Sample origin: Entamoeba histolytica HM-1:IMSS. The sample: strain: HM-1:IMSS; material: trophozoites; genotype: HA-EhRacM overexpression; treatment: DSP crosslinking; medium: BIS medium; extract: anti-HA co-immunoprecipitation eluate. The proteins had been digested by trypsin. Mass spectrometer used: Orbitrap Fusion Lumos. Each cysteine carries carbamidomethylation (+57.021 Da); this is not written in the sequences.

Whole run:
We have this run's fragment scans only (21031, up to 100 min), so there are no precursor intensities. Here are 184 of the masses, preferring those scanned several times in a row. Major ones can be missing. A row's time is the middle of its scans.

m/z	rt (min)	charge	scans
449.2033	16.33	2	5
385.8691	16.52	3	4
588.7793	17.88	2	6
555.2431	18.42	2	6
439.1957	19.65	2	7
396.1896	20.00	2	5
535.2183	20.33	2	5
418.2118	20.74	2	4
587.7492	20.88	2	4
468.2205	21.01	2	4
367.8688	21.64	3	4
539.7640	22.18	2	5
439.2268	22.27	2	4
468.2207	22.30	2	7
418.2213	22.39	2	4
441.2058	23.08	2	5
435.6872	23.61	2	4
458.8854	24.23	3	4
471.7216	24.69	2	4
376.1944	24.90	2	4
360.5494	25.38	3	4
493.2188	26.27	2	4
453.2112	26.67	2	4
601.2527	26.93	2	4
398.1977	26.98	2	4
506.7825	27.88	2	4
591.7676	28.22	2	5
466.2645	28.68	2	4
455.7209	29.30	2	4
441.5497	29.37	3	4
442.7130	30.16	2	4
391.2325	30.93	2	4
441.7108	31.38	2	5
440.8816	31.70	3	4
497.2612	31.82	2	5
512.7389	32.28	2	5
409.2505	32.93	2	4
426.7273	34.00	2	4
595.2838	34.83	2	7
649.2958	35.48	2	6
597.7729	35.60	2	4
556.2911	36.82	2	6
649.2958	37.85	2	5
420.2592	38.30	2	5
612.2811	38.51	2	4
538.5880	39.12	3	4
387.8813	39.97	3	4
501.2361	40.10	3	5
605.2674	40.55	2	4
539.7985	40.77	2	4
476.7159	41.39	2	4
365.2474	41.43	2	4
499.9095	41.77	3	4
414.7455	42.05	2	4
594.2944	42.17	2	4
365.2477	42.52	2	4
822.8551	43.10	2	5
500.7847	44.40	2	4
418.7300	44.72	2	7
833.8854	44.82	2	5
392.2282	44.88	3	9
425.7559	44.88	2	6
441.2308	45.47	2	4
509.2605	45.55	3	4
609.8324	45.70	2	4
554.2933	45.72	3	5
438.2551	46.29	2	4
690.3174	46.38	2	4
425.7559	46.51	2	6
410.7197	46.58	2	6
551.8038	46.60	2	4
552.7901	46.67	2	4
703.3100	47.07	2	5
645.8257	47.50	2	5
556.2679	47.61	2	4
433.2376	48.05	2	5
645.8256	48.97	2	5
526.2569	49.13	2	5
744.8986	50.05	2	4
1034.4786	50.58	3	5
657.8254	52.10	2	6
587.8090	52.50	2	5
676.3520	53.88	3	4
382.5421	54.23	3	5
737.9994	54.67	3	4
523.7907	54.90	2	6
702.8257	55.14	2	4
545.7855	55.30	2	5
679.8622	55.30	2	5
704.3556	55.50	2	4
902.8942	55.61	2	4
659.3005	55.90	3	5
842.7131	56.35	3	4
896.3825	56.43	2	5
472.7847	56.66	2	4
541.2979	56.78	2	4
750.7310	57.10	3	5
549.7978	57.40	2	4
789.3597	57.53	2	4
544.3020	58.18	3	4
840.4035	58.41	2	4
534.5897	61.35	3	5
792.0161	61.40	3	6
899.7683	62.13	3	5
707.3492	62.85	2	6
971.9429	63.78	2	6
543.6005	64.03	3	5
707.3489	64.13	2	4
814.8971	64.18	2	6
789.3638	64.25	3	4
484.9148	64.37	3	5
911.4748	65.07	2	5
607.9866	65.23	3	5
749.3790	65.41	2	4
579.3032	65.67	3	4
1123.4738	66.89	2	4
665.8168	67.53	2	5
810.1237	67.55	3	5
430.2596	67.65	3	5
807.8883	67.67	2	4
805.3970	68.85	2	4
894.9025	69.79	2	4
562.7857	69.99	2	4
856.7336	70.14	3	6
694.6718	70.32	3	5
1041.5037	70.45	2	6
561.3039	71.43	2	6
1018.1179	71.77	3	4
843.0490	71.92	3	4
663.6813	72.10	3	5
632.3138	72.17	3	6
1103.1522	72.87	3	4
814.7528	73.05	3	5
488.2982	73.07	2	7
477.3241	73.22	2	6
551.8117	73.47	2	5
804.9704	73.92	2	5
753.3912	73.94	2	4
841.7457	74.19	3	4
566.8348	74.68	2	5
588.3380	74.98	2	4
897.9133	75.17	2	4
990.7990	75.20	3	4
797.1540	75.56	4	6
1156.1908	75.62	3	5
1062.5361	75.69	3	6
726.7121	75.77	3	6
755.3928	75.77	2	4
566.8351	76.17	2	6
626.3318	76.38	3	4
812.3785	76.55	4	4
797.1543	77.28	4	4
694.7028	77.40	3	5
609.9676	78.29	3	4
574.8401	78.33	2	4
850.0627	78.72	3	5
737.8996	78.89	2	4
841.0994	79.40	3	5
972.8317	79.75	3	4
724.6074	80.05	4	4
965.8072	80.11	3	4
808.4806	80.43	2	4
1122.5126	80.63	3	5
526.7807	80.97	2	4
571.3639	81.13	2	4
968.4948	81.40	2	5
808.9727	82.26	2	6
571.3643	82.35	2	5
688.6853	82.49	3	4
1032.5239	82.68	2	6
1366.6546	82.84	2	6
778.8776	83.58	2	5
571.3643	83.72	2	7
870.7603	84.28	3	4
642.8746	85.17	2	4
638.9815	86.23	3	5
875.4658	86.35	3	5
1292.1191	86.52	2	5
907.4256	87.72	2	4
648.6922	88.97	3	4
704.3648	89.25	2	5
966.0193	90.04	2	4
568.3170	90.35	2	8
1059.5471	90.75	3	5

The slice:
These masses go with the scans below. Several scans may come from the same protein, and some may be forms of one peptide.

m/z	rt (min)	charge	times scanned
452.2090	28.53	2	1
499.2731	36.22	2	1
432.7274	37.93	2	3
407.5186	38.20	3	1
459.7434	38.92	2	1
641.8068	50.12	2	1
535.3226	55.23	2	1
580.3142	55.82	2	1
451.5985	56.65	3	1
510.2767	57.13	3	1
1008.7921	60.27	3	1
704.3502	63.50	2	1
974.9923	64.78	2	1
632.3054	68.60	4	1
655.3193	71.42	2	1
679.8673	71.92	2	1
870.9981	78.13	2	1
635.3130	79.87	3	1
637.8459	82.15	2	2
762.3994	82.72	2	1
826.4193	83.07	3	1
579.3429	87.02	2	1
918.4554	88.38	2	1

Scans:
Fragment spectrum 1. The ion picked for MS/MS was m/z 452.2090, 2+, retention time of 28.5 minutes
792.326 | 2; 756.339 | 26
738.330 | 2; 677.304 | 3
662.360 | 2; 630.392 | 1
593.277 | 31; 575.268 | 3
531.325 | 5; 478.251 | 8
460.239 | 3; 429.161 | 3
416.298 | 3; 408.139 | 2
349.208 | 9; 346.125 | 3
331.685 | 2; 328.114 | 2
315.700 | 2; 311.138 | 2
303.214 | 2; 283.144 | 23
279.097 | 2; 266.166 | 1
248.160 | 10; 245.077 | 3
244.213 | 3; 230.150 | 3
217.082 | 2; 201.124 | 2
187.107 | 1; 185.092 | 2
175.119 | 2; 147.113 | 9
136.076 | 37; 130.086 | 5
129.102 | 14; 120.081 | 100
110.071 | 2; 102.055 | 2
Ions assigned:
m/z 147.113: y1
m/z 248.160: y2
m/z 349.208: y3
m/z 478.251: y4
m/z 593.277: y5
m/z 756.339: y6
m/z 311.138: b2
m/z 129.102: y1-H2O
m/z 130.086: y1-NH3
m/z 230.150: y2-H2O
m/z 460.239: y4-H2O
m/z 575.268: y5-H2O
m/z 738.330: y6-H2O
m/z 283.144: a2
m/z 217.082: internal-DE-CO
m/z 245.077: internal-DE
m/z 279.097: internal-YD
m/z 328.114: internal-DET-H2O
m/z 346.125: internal-DET
m/z 408.139: internal-YDE
m/z 102.055: E immonium
m/z 120.081: F immonium
m/z 136.076: Y immonium
Putative peptide: FYDETTK
Chance of being right: 0.99
Source protein: isoleucine--tRNA ligase (EHI_177660, C4LY19)

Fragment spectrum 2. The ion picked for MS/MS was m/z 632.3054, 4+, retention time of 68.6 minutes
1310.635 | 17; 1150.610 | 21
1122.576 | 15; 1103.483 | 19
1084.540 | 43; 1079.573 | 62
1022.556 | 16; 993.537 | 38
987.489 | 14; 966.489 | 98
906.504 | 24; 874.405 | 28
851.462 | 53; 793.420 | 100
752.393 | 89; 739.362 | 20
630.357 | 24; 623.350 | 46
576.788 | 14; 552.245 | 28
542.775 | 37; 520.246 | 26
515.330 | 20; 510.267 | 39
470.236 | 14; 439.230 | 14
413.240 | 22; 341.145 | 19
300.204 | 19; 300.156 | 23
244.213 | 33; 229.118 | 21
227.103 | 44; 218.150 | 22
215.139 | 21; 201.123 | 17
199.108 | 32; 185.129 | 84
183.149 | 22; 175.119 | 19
Ions assigned:
m/z 218.150: y2
m/z 470.236: y4
m/z 874.405: y7
m/z 987.489: y8
m/z 1084.540: y9
m/z 542.775: y9²⁺
m/z 1310.635: y11
m/z 1103.483: b9
m/z 552.245: b9²⁺
m/z 201.123: y2-NH3
Putative peptide: M[Oxidation]EESVHFVQIPEPLEQFHDAK
Chance of being right: 0.90
Source protein: isoleucine--tRNA ligase (EHI_177660, C4LY19)

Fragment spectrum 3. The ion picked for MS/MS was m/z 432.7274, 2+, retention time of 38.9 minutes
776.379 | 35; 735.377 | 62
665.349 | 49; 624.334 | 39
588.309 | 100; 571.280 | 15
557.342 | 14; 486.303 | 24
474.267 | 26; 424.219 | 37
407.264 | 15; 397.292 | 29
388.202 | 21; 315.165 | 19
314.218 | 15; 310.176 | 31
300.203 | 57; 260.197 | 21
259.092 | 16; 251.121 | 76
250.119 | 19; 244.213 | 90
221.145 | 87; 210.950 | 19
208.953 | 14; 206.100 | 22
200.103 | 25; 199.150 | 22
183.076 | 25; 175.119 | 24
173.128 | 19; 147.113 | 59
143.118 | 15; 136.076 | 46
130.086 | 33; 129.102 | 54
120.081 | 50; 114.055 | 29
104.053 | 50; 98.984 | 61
Ions assigned:
m/z 147.113: y1
m/z 260.197: y2
m/z 407.264: y3
m/z 665.349: y5
m/z 200.103: b2
m/z 129.102: y1-H2O
m/z 130.086: y1-NH3
m/z 776.379: y6-NH3
m/z 388.202: y6-H2O²⁺
m/z 183.076: b2-NH3
m/z 120.081: F immonium
Putative peptide: AQEEFLK
Chance of being right: 0.99
Source protein: isoleucine--tRNA ligase (EHI_177660, C4LY19)

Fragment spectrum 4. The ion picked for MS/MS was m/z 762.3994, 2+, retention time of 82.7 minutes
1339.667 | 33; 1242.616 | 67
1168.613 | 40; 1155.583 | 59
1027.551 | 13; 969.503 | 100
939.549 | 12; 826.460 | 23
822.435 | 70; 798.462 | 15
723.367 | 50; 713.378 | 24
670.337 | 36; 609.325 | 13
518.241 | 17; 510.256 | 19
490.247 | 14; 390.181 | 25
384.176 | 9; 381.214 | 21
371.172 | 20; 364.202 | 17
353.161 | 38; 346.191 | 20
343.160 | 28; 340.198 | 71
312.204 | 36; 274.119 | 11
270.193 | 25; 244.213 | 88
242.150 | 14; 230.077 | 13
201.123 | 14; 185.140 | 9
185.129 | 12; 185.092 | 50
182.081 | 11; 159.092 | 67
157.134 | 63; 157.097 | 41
Ions assigned:
m/z 381.214: y3
m/z 510.256: y4
m/z 609.325: y5
m/z 723.367: y6
m/z 822.435: y7
m/z 969.503: y8
m/z 1155.583: y9
m/z 1242.616: y10
m/z 1339.667: y11
m/z 670.337: y11²⁺
m/z 185.129: b2
m/z 157.134: a2
m/z 157.097: internal-PS-CO
m/z 185.092: internal-PS
m/z 274.119: internal-SW
m/z 343.160: internal-NVE
m/z 353.161: internal-PSW-H2O
m/z 371.172: internal-PSW
m/z 518.241: internal-PSWF
m/z 159.092: W immonium
Putative peptide: AIPSWFVNVESFK
Chance of being right: 0.99
Source protein: isoleucine--tRNA ligase (EHI_177660, C4LY19)

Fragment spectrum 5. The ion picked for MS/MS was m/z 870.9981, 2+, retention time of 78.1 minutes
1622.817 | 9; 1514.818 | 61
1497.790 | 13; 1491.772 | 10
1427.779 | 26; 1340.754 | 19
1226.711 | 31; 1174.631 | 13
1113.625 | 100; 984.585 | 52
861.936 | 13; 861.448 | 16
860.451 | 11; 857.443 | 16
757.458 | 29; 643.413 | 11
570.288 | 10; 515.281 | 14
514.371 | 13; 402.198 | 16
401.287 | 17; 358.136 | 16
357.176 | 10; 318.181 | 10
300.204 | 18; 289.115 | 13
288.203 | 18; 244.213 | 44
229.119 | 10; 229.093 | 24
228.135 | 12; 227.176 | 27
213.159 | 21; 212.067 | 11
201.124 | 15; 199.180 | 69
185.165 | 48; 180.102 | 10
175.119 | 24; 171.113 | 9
Ions assigned:
m/z 175.119: y1
m/z 288.203: y2
m/z 401.287: y3
m/z 514.371: y4
m/z 643.413: y5
m/z 757.458: y6
m/z 984.585: y8
m/z 1113.625: y9
m/z 1226.711: y10
m/z 1340.754: y11
m/z 1427.779: y12
m/z 1514.818: y13
m/z 227.176: b2
m/z 515.281: b5
m/z 1497.790: y13-NH3
m/z 199.180: a2
m/z 201.124: internal-IS
m/z 228.135: internal-NI
m/z 289.115: internal-SSN
m/z 357.176: internal-NIE
m/z 402.198: internal-ISSN
Putative peptide: LISSNIENLNEIILR
Chance of being right: 0.99
Source protein: CCR4-not transcription complex (EHI_178720, C4LUT6)

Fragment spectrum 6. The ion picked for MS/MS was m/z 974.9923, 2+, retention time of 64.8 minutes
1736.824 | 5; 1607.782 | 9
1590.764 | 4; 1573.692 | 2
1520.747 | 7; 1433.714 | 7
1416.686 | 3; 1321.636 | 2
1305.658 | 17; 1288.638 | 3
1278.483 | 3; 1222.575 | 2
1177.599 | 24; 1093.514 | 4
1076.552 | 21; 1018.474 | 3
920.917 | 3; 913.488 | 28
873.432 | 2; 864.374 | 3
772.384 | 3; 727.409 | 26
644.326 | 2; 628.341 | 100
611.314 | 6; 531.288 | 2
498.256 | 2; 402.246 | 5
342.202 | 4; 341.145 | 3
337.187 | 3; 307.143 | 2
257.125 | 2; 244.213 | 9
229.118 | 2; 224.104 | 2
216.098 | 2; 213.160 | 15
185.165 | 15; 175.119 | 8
Ions assigned:
m/z 175.119: y1
m/z 402.246: y3
m/z 531.288: y4
m/z 628.341: y5
m/z 727.409: y6
m/z 913.488: y7
m/z 1076.552: y8
m/z 1177.599: y9
m/z 1305.658: y10
m/z 1433.714: y11
m/z 1520.747: y12
m/z 1607.782: y13
m/z 1736.824: y14
m/z 213.160: b2
m/z 342.202: b3
m/z 644.326: b6
m/z 772.384: b7
m/z 873.432: b8
m/z 1222.575: b10
m/z 1321.636: b11
m/z 611.314: y5-NH3
m/z 1288.638: y10-NH3
m/z 1416.686: y11-NH3
m/z 1590.764: y13-NH3
m/z 498.256: b5-H2O
m/z 1018.474: b9-H2O
m/z 185.165: a2
m/z 216.098: internal-SQ
m/z 229.118: internal-VE
m/z 257.125: internal-QQ
m/z 341.145: internal-PEN
Putative peptide: LVESSQQTYWVPENIR
Chance of being right: 0.99
Source protein: isoleucine--tRNA ligase (EHI_177660, C4LY19)

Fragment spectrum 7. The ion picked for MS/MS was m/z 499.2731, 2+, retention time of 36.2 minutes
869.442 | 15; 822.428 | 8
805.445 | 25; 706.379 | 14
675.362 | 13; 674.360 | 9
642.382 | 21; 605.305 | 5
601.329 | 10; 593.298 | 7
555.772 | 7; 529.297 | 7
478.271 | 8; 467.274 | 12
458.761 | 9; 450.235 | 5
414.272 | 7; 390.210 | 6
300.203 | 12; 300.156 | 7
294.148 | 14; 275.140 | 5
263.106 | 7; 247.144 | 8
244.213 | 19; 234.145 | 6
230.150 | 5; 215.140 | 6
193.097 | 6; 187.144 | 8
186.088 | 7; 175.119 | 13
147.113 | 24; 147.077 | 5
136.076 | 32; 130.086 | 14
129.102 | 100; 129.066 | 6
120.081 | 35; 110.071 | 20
Ions assigned:
m/z 147.113: y1
m/z 294.148: y2
m/z 478.271: y4
m/z 593.298: y5
m/z 706.379: y6
m/z 869.442: y7
m/z 129.102: y1-H2O
m/z 130.086: y1-NH3
m/z 230.150: y2-CH4SO
m/z 390.210: y3-NH3
m/z 414.272: y4-CH4SO
m/z 529.297: y5-CH4SO
m/z 642.382: y6-CH4SO
m/z 805.445: y7-CH4SO
m/z 275.140: b2-NH3
m/z 467.274: prec-CH4SO²⁺
m/z 300.156: internal-IDA
m/z 136.076: Y immonium
Putative peptide: KYIDALM[Oxidation]K
Chance of being right: 0.99
Source protein: isoleucine--tRNA ligase (EHI_177660, C4LY19)

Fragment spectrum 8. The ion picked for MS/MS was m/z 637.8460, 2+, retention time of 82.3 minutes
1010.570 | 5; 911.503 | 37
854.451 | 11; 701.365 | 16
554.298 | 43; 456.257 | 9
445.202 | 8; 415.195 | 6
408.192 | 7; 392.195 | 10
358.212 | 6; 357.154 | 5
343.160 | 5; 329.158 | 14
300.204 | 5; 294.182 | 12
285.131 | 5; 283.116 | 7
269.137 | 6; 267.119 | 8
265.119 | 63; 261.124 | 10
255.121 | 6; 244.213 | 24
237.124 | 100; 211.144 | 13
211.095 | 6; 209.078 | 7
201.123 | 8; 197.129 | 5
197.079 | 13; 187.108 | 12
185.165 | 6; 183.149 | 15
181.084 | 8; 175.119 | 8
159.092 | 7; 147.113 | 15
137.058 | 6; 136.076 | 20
Ions assigned:
m/z 147.113: y1
m/z 294.182: y2
m/z 554.298: y4
m/z 701.365: y5
m/z 911.503: y7
m/z 456.257: y7²⁺
m/z 1010.570: y8
m/z 265.119: b2
m/z 237.124: a2
m/z 183.149: internal-PL-CO
m/z 197.129: internal-VP
m/z 211.144: internal-PL
m/z 261.124: internal-PY
m/z 358.212: internal-PLF
m/z 408.192: internal-FPY
m/z 136.076: Y immonium
Putative peptide: TYVPLFPYFK
Chance of being right: 0.99
Source protein: isoleucine--tRNA ligase (EHI_177660, C4LY19)

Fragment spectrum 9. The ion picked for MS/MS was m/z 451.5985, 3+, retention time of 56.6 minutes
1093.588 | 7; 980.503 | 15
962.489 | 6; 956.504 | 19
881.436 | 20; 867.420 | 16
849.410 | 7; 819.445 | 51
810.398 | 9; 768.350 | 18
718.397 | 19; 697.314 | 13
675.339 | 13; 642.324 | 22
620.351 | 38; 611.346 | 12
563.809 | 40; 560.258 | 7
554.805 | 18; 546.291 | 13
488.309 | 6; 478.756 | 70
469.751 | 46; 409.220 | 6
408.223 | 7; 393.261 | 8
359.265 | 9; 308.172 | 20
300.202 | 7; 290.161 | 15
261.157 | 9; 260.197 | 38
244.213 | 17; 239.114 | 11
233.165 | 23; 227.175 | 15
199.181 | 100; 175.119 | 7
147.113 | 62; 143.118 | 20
Ions assigned:
m/z 147.113: y1
m/z 260.197: y2
m/z 359.265: y3
m/z 488.309: y4
m/z 718.397: y6
m/z 819.445: y7
m/z 956.504: y8
m/z 478.756: y8²⁺
m/z 563.809: y10²⁺
m/z 620.351: y11²⁺
m/z 227.175: b2
m/z 1093.588: b10
m/z 469.751: y8-H2O²⁺
m/z 554.805: y10-H2O²⁺
m/z 611.346: y11-H2O²⁺
m/z 199.181: a2
m/z 239.114: internal-HT
m/z 308.172: internal-GIH
m/z 409.220: internal-GIHT
Putative peptide: LLGIHTTEEVLK
Chance of being right: 0.99
Source protein: isoleucine--tRNA ligase (EHI_177660, C4LY19)

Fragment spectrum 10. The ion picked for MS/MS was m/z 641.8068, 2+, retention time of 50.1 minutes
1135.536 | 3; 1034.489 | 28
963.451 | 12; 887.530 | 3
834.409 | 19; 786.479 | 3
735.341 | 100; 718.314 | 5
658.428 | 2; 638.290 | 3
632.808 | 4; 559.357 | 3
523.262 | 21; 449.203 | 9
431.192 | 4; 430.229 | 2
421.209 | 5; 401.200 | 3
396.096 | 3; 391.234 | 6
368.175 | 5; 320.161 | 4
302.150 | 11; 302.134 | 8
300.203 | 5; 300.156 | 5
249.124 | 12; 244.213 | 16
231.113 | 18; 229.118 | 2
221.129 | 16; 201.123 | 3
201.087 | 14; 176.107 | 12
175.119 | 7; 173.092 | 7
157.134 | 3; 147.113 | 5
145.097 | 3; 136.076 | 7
Ions assigned:
m/z 175.119: y1
m/z 523.262: y4
m/z 638.290: y5
m/z 735.341: y6
m/z 368.175: y6²⁺
m/z 834.409: y7
m/z 963.451: y8
m/z 1034.489: y9
m/z 1135.536: y10
m/z 249.124: b2
m/z 320.161: b3
m/z 449.203: b4
m/z 718.314: y6-NH3
m/z 231.113: b2-H2O
m/z 302.150: b3-H2O
m/z 431.192: b4-H2O
m/z 221.129: a2
m/z 421.209: a4
m/z 145.097: internal-TA-CO
m/z 173.092: internal-TA
m/z 201.087: internal-AE
m/z 201.123: internal-EV-CO
m/z 229.118: internal-EV
m/z 300.156: internal-AEV
m/z 302.134: internal-TAE
m/z 136.076: Y immonium
Putative peptide: FTAEVPDYQGR
Chance of being right: 0.99
Source protein: isoleucine--tRNA ligase (EHI_177660, C4LY19)

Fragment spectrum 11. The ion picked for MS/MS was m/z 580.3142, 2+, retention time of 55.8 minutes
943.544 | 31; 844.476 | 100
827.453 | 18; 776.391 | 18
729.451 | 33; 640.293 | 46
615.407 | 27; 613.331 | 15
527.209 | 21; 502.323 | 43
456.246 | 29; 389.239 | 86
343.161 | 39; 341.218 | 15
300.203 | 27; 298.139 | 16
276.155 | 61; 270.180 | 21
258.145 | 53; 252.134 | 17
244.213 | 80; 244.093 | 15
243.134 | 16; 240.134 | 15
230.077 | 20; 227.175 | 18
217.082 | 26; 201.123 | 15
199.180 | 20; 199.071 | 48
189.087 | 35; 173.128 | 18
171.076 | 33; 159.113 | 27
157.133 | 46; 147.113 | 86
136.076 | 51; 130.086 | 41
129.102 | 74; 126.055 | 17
Ions assigned:
m/z 147.113: y1
m/z 276.155: y2
m/z 389.239: y3
m/z 502.323: y4
m/z 615.407: y5
m/z 729.451: y6
m/z 844.476: y7
m/z 943.544: y8
m/z 217.082: b2
m/z 129.102: y1-H2O
m/z 130.086: y1-NH3
m/z 258.145: y2-H2O
m/z 827.453: y7-NH3
m/z 199.071: b2-H2O
m/z 298.139: b3-H2O
m/z 527.209: b5-H2O
m/z 640.293: b6-H2O
m/z 189.087: a2
m/z 199.180: internal-LI-CO
m/z 227.175: internal-LI
m/z 230.077: internal-DN
m/z 243.134: internal-IE
m/z 341.218: internal-NLI
m/z 343.161: internal-DNL
m/z 456.246: internal-DNLI
Putative peptide: ESVDNLIIEK
Chance of being right: 0.99
Source protein: isoleucine--tRNA ligase (EHI_177660, C4LY19)

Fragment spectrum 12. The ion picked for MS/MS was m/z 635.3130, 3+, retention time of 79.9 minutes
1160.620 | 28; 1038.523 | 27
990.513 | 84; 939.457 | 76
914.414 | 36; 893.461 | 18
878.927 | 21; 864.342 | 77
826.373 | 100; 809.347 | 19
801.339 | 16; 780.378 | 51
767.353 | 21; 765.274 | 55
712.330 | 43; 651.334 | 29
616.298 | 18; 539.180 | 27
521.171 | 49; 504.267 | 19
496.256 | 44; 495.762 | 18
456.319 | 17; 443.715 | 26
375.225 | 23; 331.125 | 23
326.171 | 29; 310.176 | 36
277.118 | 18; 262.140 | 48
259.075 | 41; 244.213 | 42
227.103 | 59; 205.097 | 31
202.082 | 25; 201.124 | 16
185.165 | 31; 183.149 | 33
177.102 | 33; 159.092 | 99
Ions assigned:
m/z 262.140: y2
m/z 375.225: y3
m/z 504.267: y4
m/z 651.334: y5
m/z 326.171: y5²⁺
m/z 780.378: y6
m/z 893.461: y7
m/z 990.513: y8
m/z 495.762: y8²⁺
m/z 1160.620: y10
m/z 878.927: y15²⁺
m/z 205.097: b2
m/z 801.339: b7
m/z 914.414: b8
m/z 177.102: a2
m/z 616.298: internal-PIEFE
m/z 159.092: W immonium
Putative peptide: FGWDTHGLPIEFEIDK
Chance of being right: 0.99
Source protein: isoleucine--tRNA ligase (EHI_177660, C4LY19)
Probably mixed in: EM[Oxidation]FDPEVVLNSEWYK [z=3] - y2 310.176, y3 496.256, b4 539.180, y5 712.330, b6 765.274, y6 826.373, b7 864.342, y7 939.457, y8 1038.523

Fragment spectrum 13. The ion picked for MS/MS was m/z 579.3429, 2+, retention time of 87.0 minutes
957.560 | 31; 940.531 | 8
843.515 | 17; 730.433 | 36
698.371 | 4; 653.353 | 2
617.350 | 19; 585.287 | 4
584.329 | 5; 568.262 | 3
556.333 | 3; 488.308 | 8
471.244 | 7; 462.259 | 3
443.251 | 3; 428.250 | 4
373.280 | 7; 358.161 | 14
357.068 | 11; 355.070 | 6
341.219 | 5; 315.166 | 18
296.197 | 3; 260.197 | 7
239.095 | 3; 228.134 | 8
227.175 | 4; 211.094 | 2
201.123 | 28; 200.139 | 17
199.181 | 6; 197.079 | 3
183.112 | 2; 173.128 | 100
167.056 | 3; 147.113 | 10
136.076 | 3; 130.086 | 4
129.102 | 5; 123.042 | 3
Ions assigned:
m/z 147.113: y1
m/z 260.197: y2
m/z 373.280: y3
m/z 488.308: y4
m/z 617.350: y5
m/z 730.433: y6
m/z 843.515: y7
m/z 957.560: y8
m/z 201.123: b2
m/z 315.166: b3
m/z 428.250: b4
m/z 129.102: y1-H2O
m/z 130.086: y1-NH3
m/z 940.531: y8-NH3
m/z 183.112: b2-H2O
m/z 653.353: b6-NH3
m/z 173.128: a2
m/z 199.181: internal-LL-CO
m/z 200.139: internal-LN-CO
m/z 227.175: internal-LL
m/z 228.134: internal-LN
m/z 341.219: internal-LNL
m/z 358.161: internal-LED
m/z 471.244: internal-LLED
Putative peptide: SLNLLEDLLK
Chance of being right: 0.99
Source protein: CCR4-not transcription complex (EHI_178720, C4LUT6)

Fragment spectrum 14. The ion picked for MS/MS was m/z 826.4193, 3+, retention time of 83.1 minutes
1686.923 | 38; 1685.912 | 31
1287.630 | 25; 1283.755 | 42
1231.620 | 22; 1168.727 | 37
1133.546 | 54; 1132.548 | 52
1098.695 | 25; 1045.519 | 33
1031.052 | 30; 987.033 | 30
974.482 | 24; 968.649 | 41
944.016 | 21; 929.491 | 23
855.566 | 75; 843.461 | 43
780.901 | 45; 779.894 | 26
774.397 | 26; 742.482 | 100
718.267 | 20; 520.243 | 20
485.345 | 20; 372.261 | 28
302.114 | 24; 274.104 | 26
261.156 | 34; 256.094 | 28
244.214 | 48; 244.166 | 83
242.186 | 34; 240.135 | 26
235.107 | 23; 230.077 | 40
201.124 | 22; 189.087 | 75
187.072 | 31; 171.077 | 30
Ions assigned:
m/z 244.166: y2
m/z 372.261: y3
m/z 485.345: y4
m/z 742.482: y7
m/z 855.566: y8
m/z 968.649: y9
m/z 1168.727: y11
m/z 1283.755: y12
m/z 1685.912: y15
m/z 843.461: y15²⁺
m/z 987.033: y18²⁺
m/z 189.087: b2
m/z 171.077: b2-H2O
m/z 187.072: internal-DA
m/z 201.124: internal-TV
m/z 230.077: internal-ND
m/z 242.186: internal-LK
m/z 302.114: internal-WD
m/z 1686.923: y15 iso1
Putative peptide: STNDSSTVSEWDAEIIGTVLKPK
Chance of being right: 0.99
Source protein: CCR4-not transcription complex (EHI_178720, C4LUT6)

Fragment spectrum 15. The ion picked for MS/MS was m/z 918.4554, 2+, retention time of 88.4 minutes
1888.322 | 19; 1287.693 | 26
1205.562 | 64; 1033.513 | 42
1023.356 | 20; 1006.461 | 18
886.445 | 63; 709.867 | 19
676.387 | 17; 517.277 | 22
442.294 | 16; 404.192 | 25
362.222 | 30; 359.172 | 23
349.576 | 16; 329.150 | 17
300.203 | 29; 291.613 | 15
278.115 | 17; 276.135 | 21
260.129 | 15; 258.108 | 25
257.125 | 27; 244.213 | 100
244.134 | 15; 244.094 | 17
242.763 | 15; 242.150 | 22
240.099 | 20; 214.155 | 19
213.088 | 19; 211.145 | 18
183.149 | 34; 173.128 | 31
Ions assigned:
m/z 886.445: y7
m/z 1033.513: y8
m/z 1205.562: y10
Putative peptide: IFQQ[Deamidated]IGDFPFNSFFK
Chance of being right: 0.25
Also possible: IFQ[Deamidated]QIGDFPFNSFFK 0.20; IFQQIGDFPFNSFFK as its M+1 isotope 0.10; something else 0.45
Source protein: CCR4-not transcription complex (EHI_178720, C4LUT6), if the peptide is right

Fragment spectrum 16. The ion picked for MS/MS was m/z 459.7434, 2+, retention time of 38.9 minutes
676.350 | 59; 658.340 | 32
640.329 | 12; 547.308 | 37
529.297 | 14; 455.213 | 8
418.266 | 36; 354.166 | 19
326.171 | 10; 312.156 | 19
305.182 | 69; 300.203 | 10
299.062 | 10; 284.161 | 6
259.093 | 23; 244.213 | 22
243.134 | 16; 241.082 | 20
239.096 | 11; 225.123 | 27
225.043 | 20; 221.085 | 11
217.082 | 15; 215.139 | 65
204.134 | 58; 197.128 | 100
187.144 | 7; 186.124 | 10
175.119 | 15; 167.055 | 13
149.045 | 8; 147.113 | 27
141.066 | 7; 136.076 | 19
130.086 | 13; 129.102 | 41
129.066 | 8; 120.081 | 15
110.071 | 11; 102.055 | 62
Ions assigned:
m/z 147.113: y1
m/z 204.134: y2
m/z 305.182: y3
m/z 418.266: y4
m/z 547.308: y5
m/z 676.350: y6
m/z 243.134: b2
m/z 129.102: y1-H2O
m/z 130.086: y1-NH3
m/z 186.124: y2-H2O
m/z 529.297: y5-H2O
m/z 658.340: y6-H2O
m/z 225.123: b2-H2O
m/z 354.166: b3-H2O
m/z 102.055: a1
m/z 215.139: a2
m/z 241.082: internal-EE-H2O
m/z 259.093: internal-EE
Putative peptide: ELEELTGK
Chance of being right: 0.99
Source protein: isoleucine--tRNA ligase (EHI_177660, C4LY19)

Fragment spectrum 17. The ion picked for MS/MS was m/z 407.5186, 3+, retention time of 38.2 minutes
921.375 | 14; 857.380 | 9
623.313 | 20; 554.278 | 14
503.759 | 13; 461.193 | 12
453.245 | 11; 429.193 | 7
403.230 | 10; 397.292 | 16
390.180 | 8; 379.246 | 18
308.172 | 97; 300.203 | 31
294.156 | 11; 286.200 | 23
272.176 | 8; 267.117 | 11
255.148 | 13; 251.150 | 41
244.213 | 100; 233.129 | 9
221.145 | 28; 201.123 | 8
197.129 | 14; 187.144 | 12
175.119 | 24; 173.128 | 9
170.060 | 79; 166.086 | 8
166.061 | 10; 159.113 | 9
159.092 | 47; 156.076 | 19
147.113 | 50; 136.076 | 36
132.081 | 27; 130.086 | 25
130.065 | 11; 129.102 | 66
Ions assigned:
m/z 147.113: y1
m/z 921.375: y7
m/z 461.193: y7²⁺
m/z 129.102: y1-H2O
m/z 130.086: y1-NH3
m/z 857.380: y7-CH4SO
m/z 429.193: y7-CH4SO²⁺
m/z 272.176: a2
m/z 136.076: Y immonium
m/z 159.092: W immonium
Putative peptide: WIDM[Oxidation]DHPYK
Chance of being right: 0.90
Source protein: isoleucine--tRNA ligase (EHI_177660, C4LY19)

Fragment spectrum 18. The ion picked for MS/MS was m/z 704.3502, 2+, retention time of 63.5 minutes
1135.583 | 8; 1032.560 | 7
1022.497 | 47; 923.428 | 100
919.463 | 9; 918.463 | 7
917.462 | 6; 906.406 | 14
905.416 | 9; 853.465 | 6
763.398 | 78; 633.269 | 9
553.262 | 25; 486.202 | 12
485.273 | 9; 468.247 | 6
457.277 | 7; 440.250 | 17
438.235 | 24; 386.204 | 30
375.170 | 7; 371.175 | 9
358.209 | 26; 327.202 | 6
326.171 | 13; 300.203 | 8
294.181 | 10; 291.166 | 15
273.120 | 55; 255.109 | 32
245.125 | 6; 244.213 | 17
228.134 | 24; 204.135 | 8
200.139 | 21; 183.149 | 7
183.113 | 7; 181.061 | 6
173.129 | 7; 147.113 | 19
Ions assigned:
m/z 147.113: y1
m/z 204.135: y2
m/z 291.166: y3
m/z 438.235: y4
m/z 553.262: y5
m/z 763.398: y7
m/z 923.428: y8
m/z 1022.497: y9
m/z 1135.583: y10
m/z 273.120: b3
m/z 386.204: b4
m/z 485.273: b5
m/z 905.416: y8-H2O
m/z 906.406: y8-NH3
m/z 255.109: b3-H2O
m/z 468.247: b5-NH3
m/z 245.125: a3
m/z 358.209: a4
m/z 457.277: a5
m/z 200.139: internal-NL-CO
m/z 228.134: internal-NL
m/z 326.171: internal-PID
m/z 327.202: internal-NLV
m/z 371.175: internal-CPI
m/z 486.202: internal-CPID
Putative peptide: GTNLVCPIDFSGK
Chance of being right: 0.99
Source protein: isoleucine--tRNA ligase (EHI_177660, C4LY19)

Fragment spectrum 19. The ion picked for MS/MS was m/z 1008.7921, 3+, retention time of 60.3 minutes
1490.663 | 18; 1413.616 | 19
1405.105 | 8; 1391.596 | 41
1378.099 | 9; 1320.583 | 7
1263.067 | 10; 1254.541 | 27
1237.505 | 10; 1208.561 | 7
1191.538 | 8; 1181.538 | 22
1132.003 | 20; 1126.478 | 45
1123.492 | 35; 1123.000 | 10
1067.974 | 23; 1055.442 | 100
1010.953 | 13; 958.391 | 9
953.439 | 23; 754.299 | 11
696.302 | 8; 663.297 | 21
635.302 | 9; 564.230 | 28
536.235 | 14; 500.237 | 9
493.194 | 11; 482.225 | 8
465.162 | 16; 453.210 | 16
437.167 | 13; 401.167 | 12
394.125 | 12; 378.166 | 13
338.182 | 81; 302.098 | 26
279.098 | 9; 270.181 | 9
Ions assigned:
m/z 338.182: y2
m/z 453.210: y3
m/z 754.299: y6
m/z 958.391: y8
m/z 1055.442: y9
m/z 1126.478: y10
m/z 1254.541: y11
m/z 1391.596: y12
m/z 696.302: y12²⁺
m/z 1490.663: y13
m/z 953.439: y18²⁺
m/z 1010.953: y19²⁺
m/z 1067.974: y20²⁺
m/z 1132.003: y21²⁺
m/z 1181.538: y22²⁺
m/z 1263.067: y23²⁺
m/z 1320.583: y24²⁺
m/z 1378.099: y25²⁺
m/z 1413.616: y26²⁺
m/z 270.181: b3
m/z 500.237: b5
m/z 663.297: b6
m/z 1237.505: y11-NH3
m/z 1123.000: y21-H2O²⁺
m/z 1123.492: y21-NH3²⁺
m/z 1405.105: y26-NH3²⁺
m/z 482.225: b5-H2O
m/z 635.302: a6
m/z 279.098: internal-DY
m/z 302.098: internal-ADD
m/z 378.166: internal-DYV
m/z 394.125: internal-DDY
m/z 401.167: internal-VADD
m/z 465.162: internal-ADDY
m/z 493.194: internal-DDYV
Putative peptide: VVADDYVQNDSGTGIVHQAPGFGEDDYR
Chance of being right: 0.99
Source protein: isoleucine--tRNA ligase (EHI_177660, C4LY19)

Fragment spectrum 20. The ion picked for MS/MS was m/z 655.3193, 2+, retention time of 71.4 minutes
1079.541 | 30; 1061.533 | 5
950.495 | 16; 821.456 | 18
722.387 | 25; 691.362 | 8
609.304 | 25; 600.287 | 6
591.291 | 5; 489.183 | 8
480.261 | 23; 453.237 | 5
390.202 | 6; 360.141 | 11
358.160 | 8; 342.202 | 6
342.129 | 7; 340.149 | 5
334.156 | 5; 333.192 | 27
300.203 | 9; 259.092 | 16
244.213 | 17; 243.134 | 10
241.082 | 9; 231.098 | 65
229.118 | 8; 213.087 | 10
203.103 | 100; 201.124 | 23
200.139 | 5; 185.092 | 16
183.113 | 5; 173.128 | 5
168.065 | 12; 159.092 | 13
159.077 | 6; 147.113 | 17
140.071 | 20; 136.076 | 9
Ions assigned:
m/z 147.113: y1
m/z 333.192: y2
m/z 480.261: y3
m/z 609.304: y4
m/z 722.387: y5
m/z 821.456: y6
m/z 950.495: y7
m/z 1079.541: y8
m/z 231.098: b2
m/z 360.141: b3
m/z 489.183: b4
m/z 591.291: y4-H2O
m/z 1061.533: y8-H2O
m/z 213.087: b2-H2O
m/z 342.129: b3-H2O
m/z 203.103: a2
m/z 201.124: internal-EV-CO
m/z 229.118: internal-EV
m/z 241.082: internal-EE-H2O
m/z 243.134: internal-IE
m/z 259.092: internal-EE
m/z 334.156: internal-FW
m/z 340.149: internal-EEV-H2O
m/z 342.202: internal-EVI
m/z 358.160: internal-EEV
m/z 390.202: internal-IEF
m/z 159.092: W immonium
Putative peptide: TEEEVIEFWK
Chance of being right: 0.99
Source protein: isoleucine--tRNA ligase (EHI_177660, C4LY19)

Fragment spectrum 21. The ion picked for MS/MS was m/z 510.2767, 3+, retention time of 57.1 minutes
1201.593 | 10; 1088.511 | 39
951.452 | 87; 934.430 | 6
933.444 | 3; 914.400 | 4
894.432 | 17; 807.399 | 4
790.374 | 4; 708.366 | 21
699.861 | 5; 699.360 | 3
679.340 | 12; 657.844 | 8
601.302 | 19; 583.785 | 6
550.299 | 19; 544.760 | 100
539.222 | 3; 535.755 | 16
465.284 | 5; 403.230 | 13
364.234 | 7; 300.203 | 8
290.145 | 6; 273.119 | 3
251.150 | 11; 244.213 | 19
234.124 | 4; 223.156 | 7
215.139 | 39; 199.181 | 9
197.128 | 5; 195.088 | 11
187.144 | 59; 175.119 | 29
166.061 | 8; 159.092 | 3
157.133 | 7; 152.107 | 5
Ions assigned:
m/z 175.119: y1
m/z 290.145: y2
m/z 403.230: y3
m/z 550.299: y4
m/z 679.340: y5
m/z 807.399: y6
m/z 894.432: y7
m/z 951.452: y8
m/z 1088.511: y9
m/z 544.760: y9²⁺
m/z 1201.593: y10
m/z 601.302: y10²⁺
m/z 657.844: y11²⁺
m/z 708.366: y12²⁺
m/z 215.139: b2
m/z 273.119: y2-NH3
m/z 790.374: y6-NH3
m/z 933.444: y8-H2O
m/z 934.430: y8-NH3
m/z 535.755: y9-H2O²⁺
m/z 699.360: y12-H2O²⁺
m/z 197.128: b2-H2O
m/z 187.144: a2
m/z 195.088: internal-HG
m/z 223.156: internal-IH-CO
m/z 251.150: internal-IH
m/z 364.234: internal-IIH
m/z 465.284: internal-TIIH
m/z 699.861: y12-H2O²⁺ iso1
Putative peptide: ITIIHGSQEFLDR
Chance of being right: 0.99
Source protein: isoleucine--tRNA ligase (EHI_177660, C4LY19)

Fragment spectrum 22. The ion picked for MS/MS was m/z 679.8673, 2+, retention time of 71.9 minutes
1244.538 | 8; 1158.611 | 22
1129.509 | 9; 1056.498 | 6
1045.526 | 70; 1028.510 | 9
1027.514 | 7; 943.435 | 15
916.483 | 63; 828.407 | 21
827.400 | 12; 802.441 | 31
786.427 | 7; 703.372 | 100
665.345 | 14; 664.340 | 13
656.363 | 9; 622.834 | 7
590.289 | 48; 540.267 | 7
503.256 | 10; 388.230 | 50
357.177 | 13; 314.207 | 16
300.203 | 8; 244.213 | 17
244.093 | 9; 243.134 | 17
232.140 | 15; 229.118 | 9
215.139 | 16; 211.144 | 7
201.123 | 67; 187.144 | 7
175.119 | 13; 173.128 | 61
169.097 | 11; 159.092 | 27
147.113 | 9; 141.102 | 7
Ions assigned:
m/z 175.119: y1
m/z 232.140: y2
m/z 388.230: y4
m/z 503.256: y5
m/z 590.289: y6
m/z 703.372: y7
m/z 802.441: y8
m/z 916.483: y9
m/z 1045.526: y10
m/z 1158.611: y11
m/z 201.123: b2
m/z 314.207: b3
m/z 656.363: b6
m/z 1027.514: y10-H2O
m/z 540.267: b5-NH3
m/z 173.128: a2
m/z 215.139: internal-IE-CO
m/z 243.134: internal-IE
m/z 244.093: internal-EN
m/z 357.177: internal-IEN
m/z 1028.510: y10-H2O iso1
Putative peptide: SLIENVLSDGVGR
Chance of being right: 0.99
Source protein: CCR4-not transcription complex (EHI_178720, C4LUT6)

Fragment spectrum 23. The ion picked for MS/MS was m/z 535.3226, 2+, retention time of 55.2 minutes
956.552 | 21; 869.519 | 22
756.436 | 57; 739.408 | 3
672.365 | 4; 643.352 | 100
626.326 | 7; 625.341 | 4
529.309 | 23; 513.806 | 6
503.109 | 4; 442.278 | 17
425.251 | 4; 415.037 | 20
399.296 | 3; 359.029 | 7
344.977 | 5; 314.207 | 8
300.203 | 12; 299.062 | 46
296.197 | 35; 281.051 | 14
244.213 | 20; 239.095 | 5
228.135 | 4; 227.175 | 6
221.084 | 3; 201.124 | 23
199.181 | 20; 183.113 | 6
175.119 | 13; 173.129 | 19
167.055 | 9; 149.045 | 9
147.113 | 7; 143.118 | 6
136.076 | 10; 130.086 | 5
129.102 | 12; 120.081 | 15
Ions assigned:
m/z 175.119: y1
m/z 442.278: y4
m/z 529.309: y5
m/z 643.352: y6
m/z 756.436: y7
m/z 869.519: y8
m/z 956.552: y9
m/z 201.124: b2
m/z 314.207: b3
m/z 425.251: y4-NH3
m/z 625.341: y6-H2O
m/z 626.326: y6-NH3
m/z 739.408: y7-NH3
m/z 183.113: b2-H2O
m/z 296.197: b3-H2O
m/z 173.129: a2
m/z 199.181: internal-LI-CO
m/z 227.175: internal-LI
m/z 228.135: internal-IN
Putative peptide: LSLINSPAVR
Chance of being right: 0.99
Source protein: isoleucine--tRNA ligase (EHI_177660, C4LY19)

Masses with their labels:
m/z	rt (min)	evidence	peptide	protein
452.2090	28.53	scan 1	FYDETTK	isoleucine--tRNA ligase (C4LY19)
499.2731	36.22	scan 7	KYIDALM[Oxidation]K	isoleucine--tRNA ligase (C4LY19)
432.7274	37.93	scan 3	AQEEFLK	isoleucine--tRNA ligase (C4LY19)
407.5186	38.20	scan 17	WIDM[Oxidation]DHPYK	isoleucine--tRNA ligase (C4LY19)
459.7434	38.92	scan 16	ELEELTGK	isoleucine--tRNA ligase (C4LY19)
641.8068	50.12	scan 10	FTAEVPDYQGR	isoleucine--tRNA ligase (C4LY19)
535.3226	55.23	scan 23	LSLINSPAVR	isoleucine--tRNA ligase (C4LY19)
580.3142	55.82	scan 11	ESVDNLIIEK	isoleucine--tRNA ligase (C4LY19)
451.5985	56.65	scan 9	LLGIHTTEEVLK	isoleucine--tRNA ligase (C4LY19)
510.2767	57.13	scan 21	ITIIHGSQEFLDR	isoleucine--tRNA ligase (C4LY19)
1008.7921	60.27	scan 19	VVADDYVQNDSGTGIVHQAPGFGEDDYR	isoleucine--tRNA ligase (C4LY19)
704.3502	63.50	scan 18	GTNLVCPIDFSGK	isoleucine--tRNA ligase (C4LY19)
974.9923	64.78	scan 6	LVESSQQTYWVPENIR	isoleucine--tRNA ligase (C4LY19)
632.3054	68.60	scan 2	M[Oxidation]EESVHFVQIPEPLEQFHDAK	isoleucine--tRNA ligase (C4LY19)
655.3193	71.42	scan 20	TEEEVIEFWK	isoleucine--tRNA ligase (C4LY19)
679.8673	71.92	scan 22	SLIENVLSDGVGR	CCR4-not transcription complex (C4LUT6)
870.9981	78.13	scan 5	LISSNIENLNEIILR	CCR4-not transcription complex (C4LUT6)
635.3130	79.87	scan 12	FGWDTHGLPIEFEIDK	isoleucine--tRNA ligase (C4LY19)
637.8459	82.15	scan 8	TYVPLFPYFK	isoleucine--tRNA ligase (C4LY19)
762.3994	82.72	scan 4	AIPSWFVNVESFK	isoleucine--tRNA ligase (C4LY19)
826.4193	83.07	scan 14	STNDSSTVSEWDAEIIGTVLKPK	CCR4-not transcription complex (C4LUT6)
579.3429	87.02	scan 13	SLNLLEDLLK	CCR4-not transcription complex (C4LUT6)
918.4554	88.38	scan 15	IFQQ[Deamidated]IGDFPFNSFFK (only a guess)	CCR4-not transcription complex (C4LUT6), if the peptide is right

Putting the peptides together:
- Scans 1, 2, 3, 4, 6, 7, 8, 9, 10, 11, 12, 16, 17, 18, 19, 20, 21 and 23: 18 peptides of isoleucine--tRNA ligase (EHI_177660, C4LY19). These scans cover residues 14-23, 83-110, 141-149, 247-253, 289-298, 306-333, 344-367, 410-422, 425-440, 485-492, 500-509, 622-631, 785-805, 838-850, 898-905 and 1013-1019 of its 1056 residues.
- Scans 5, 13, 14 and 22: 4 peptides of CCR4-not transcription complex (EHI_178720, C4LUT6). These scans cover residues 447-459, 618-640, 1893-1902 and 1937-1951 of its 1999 residues. Scan 15 may belong here too.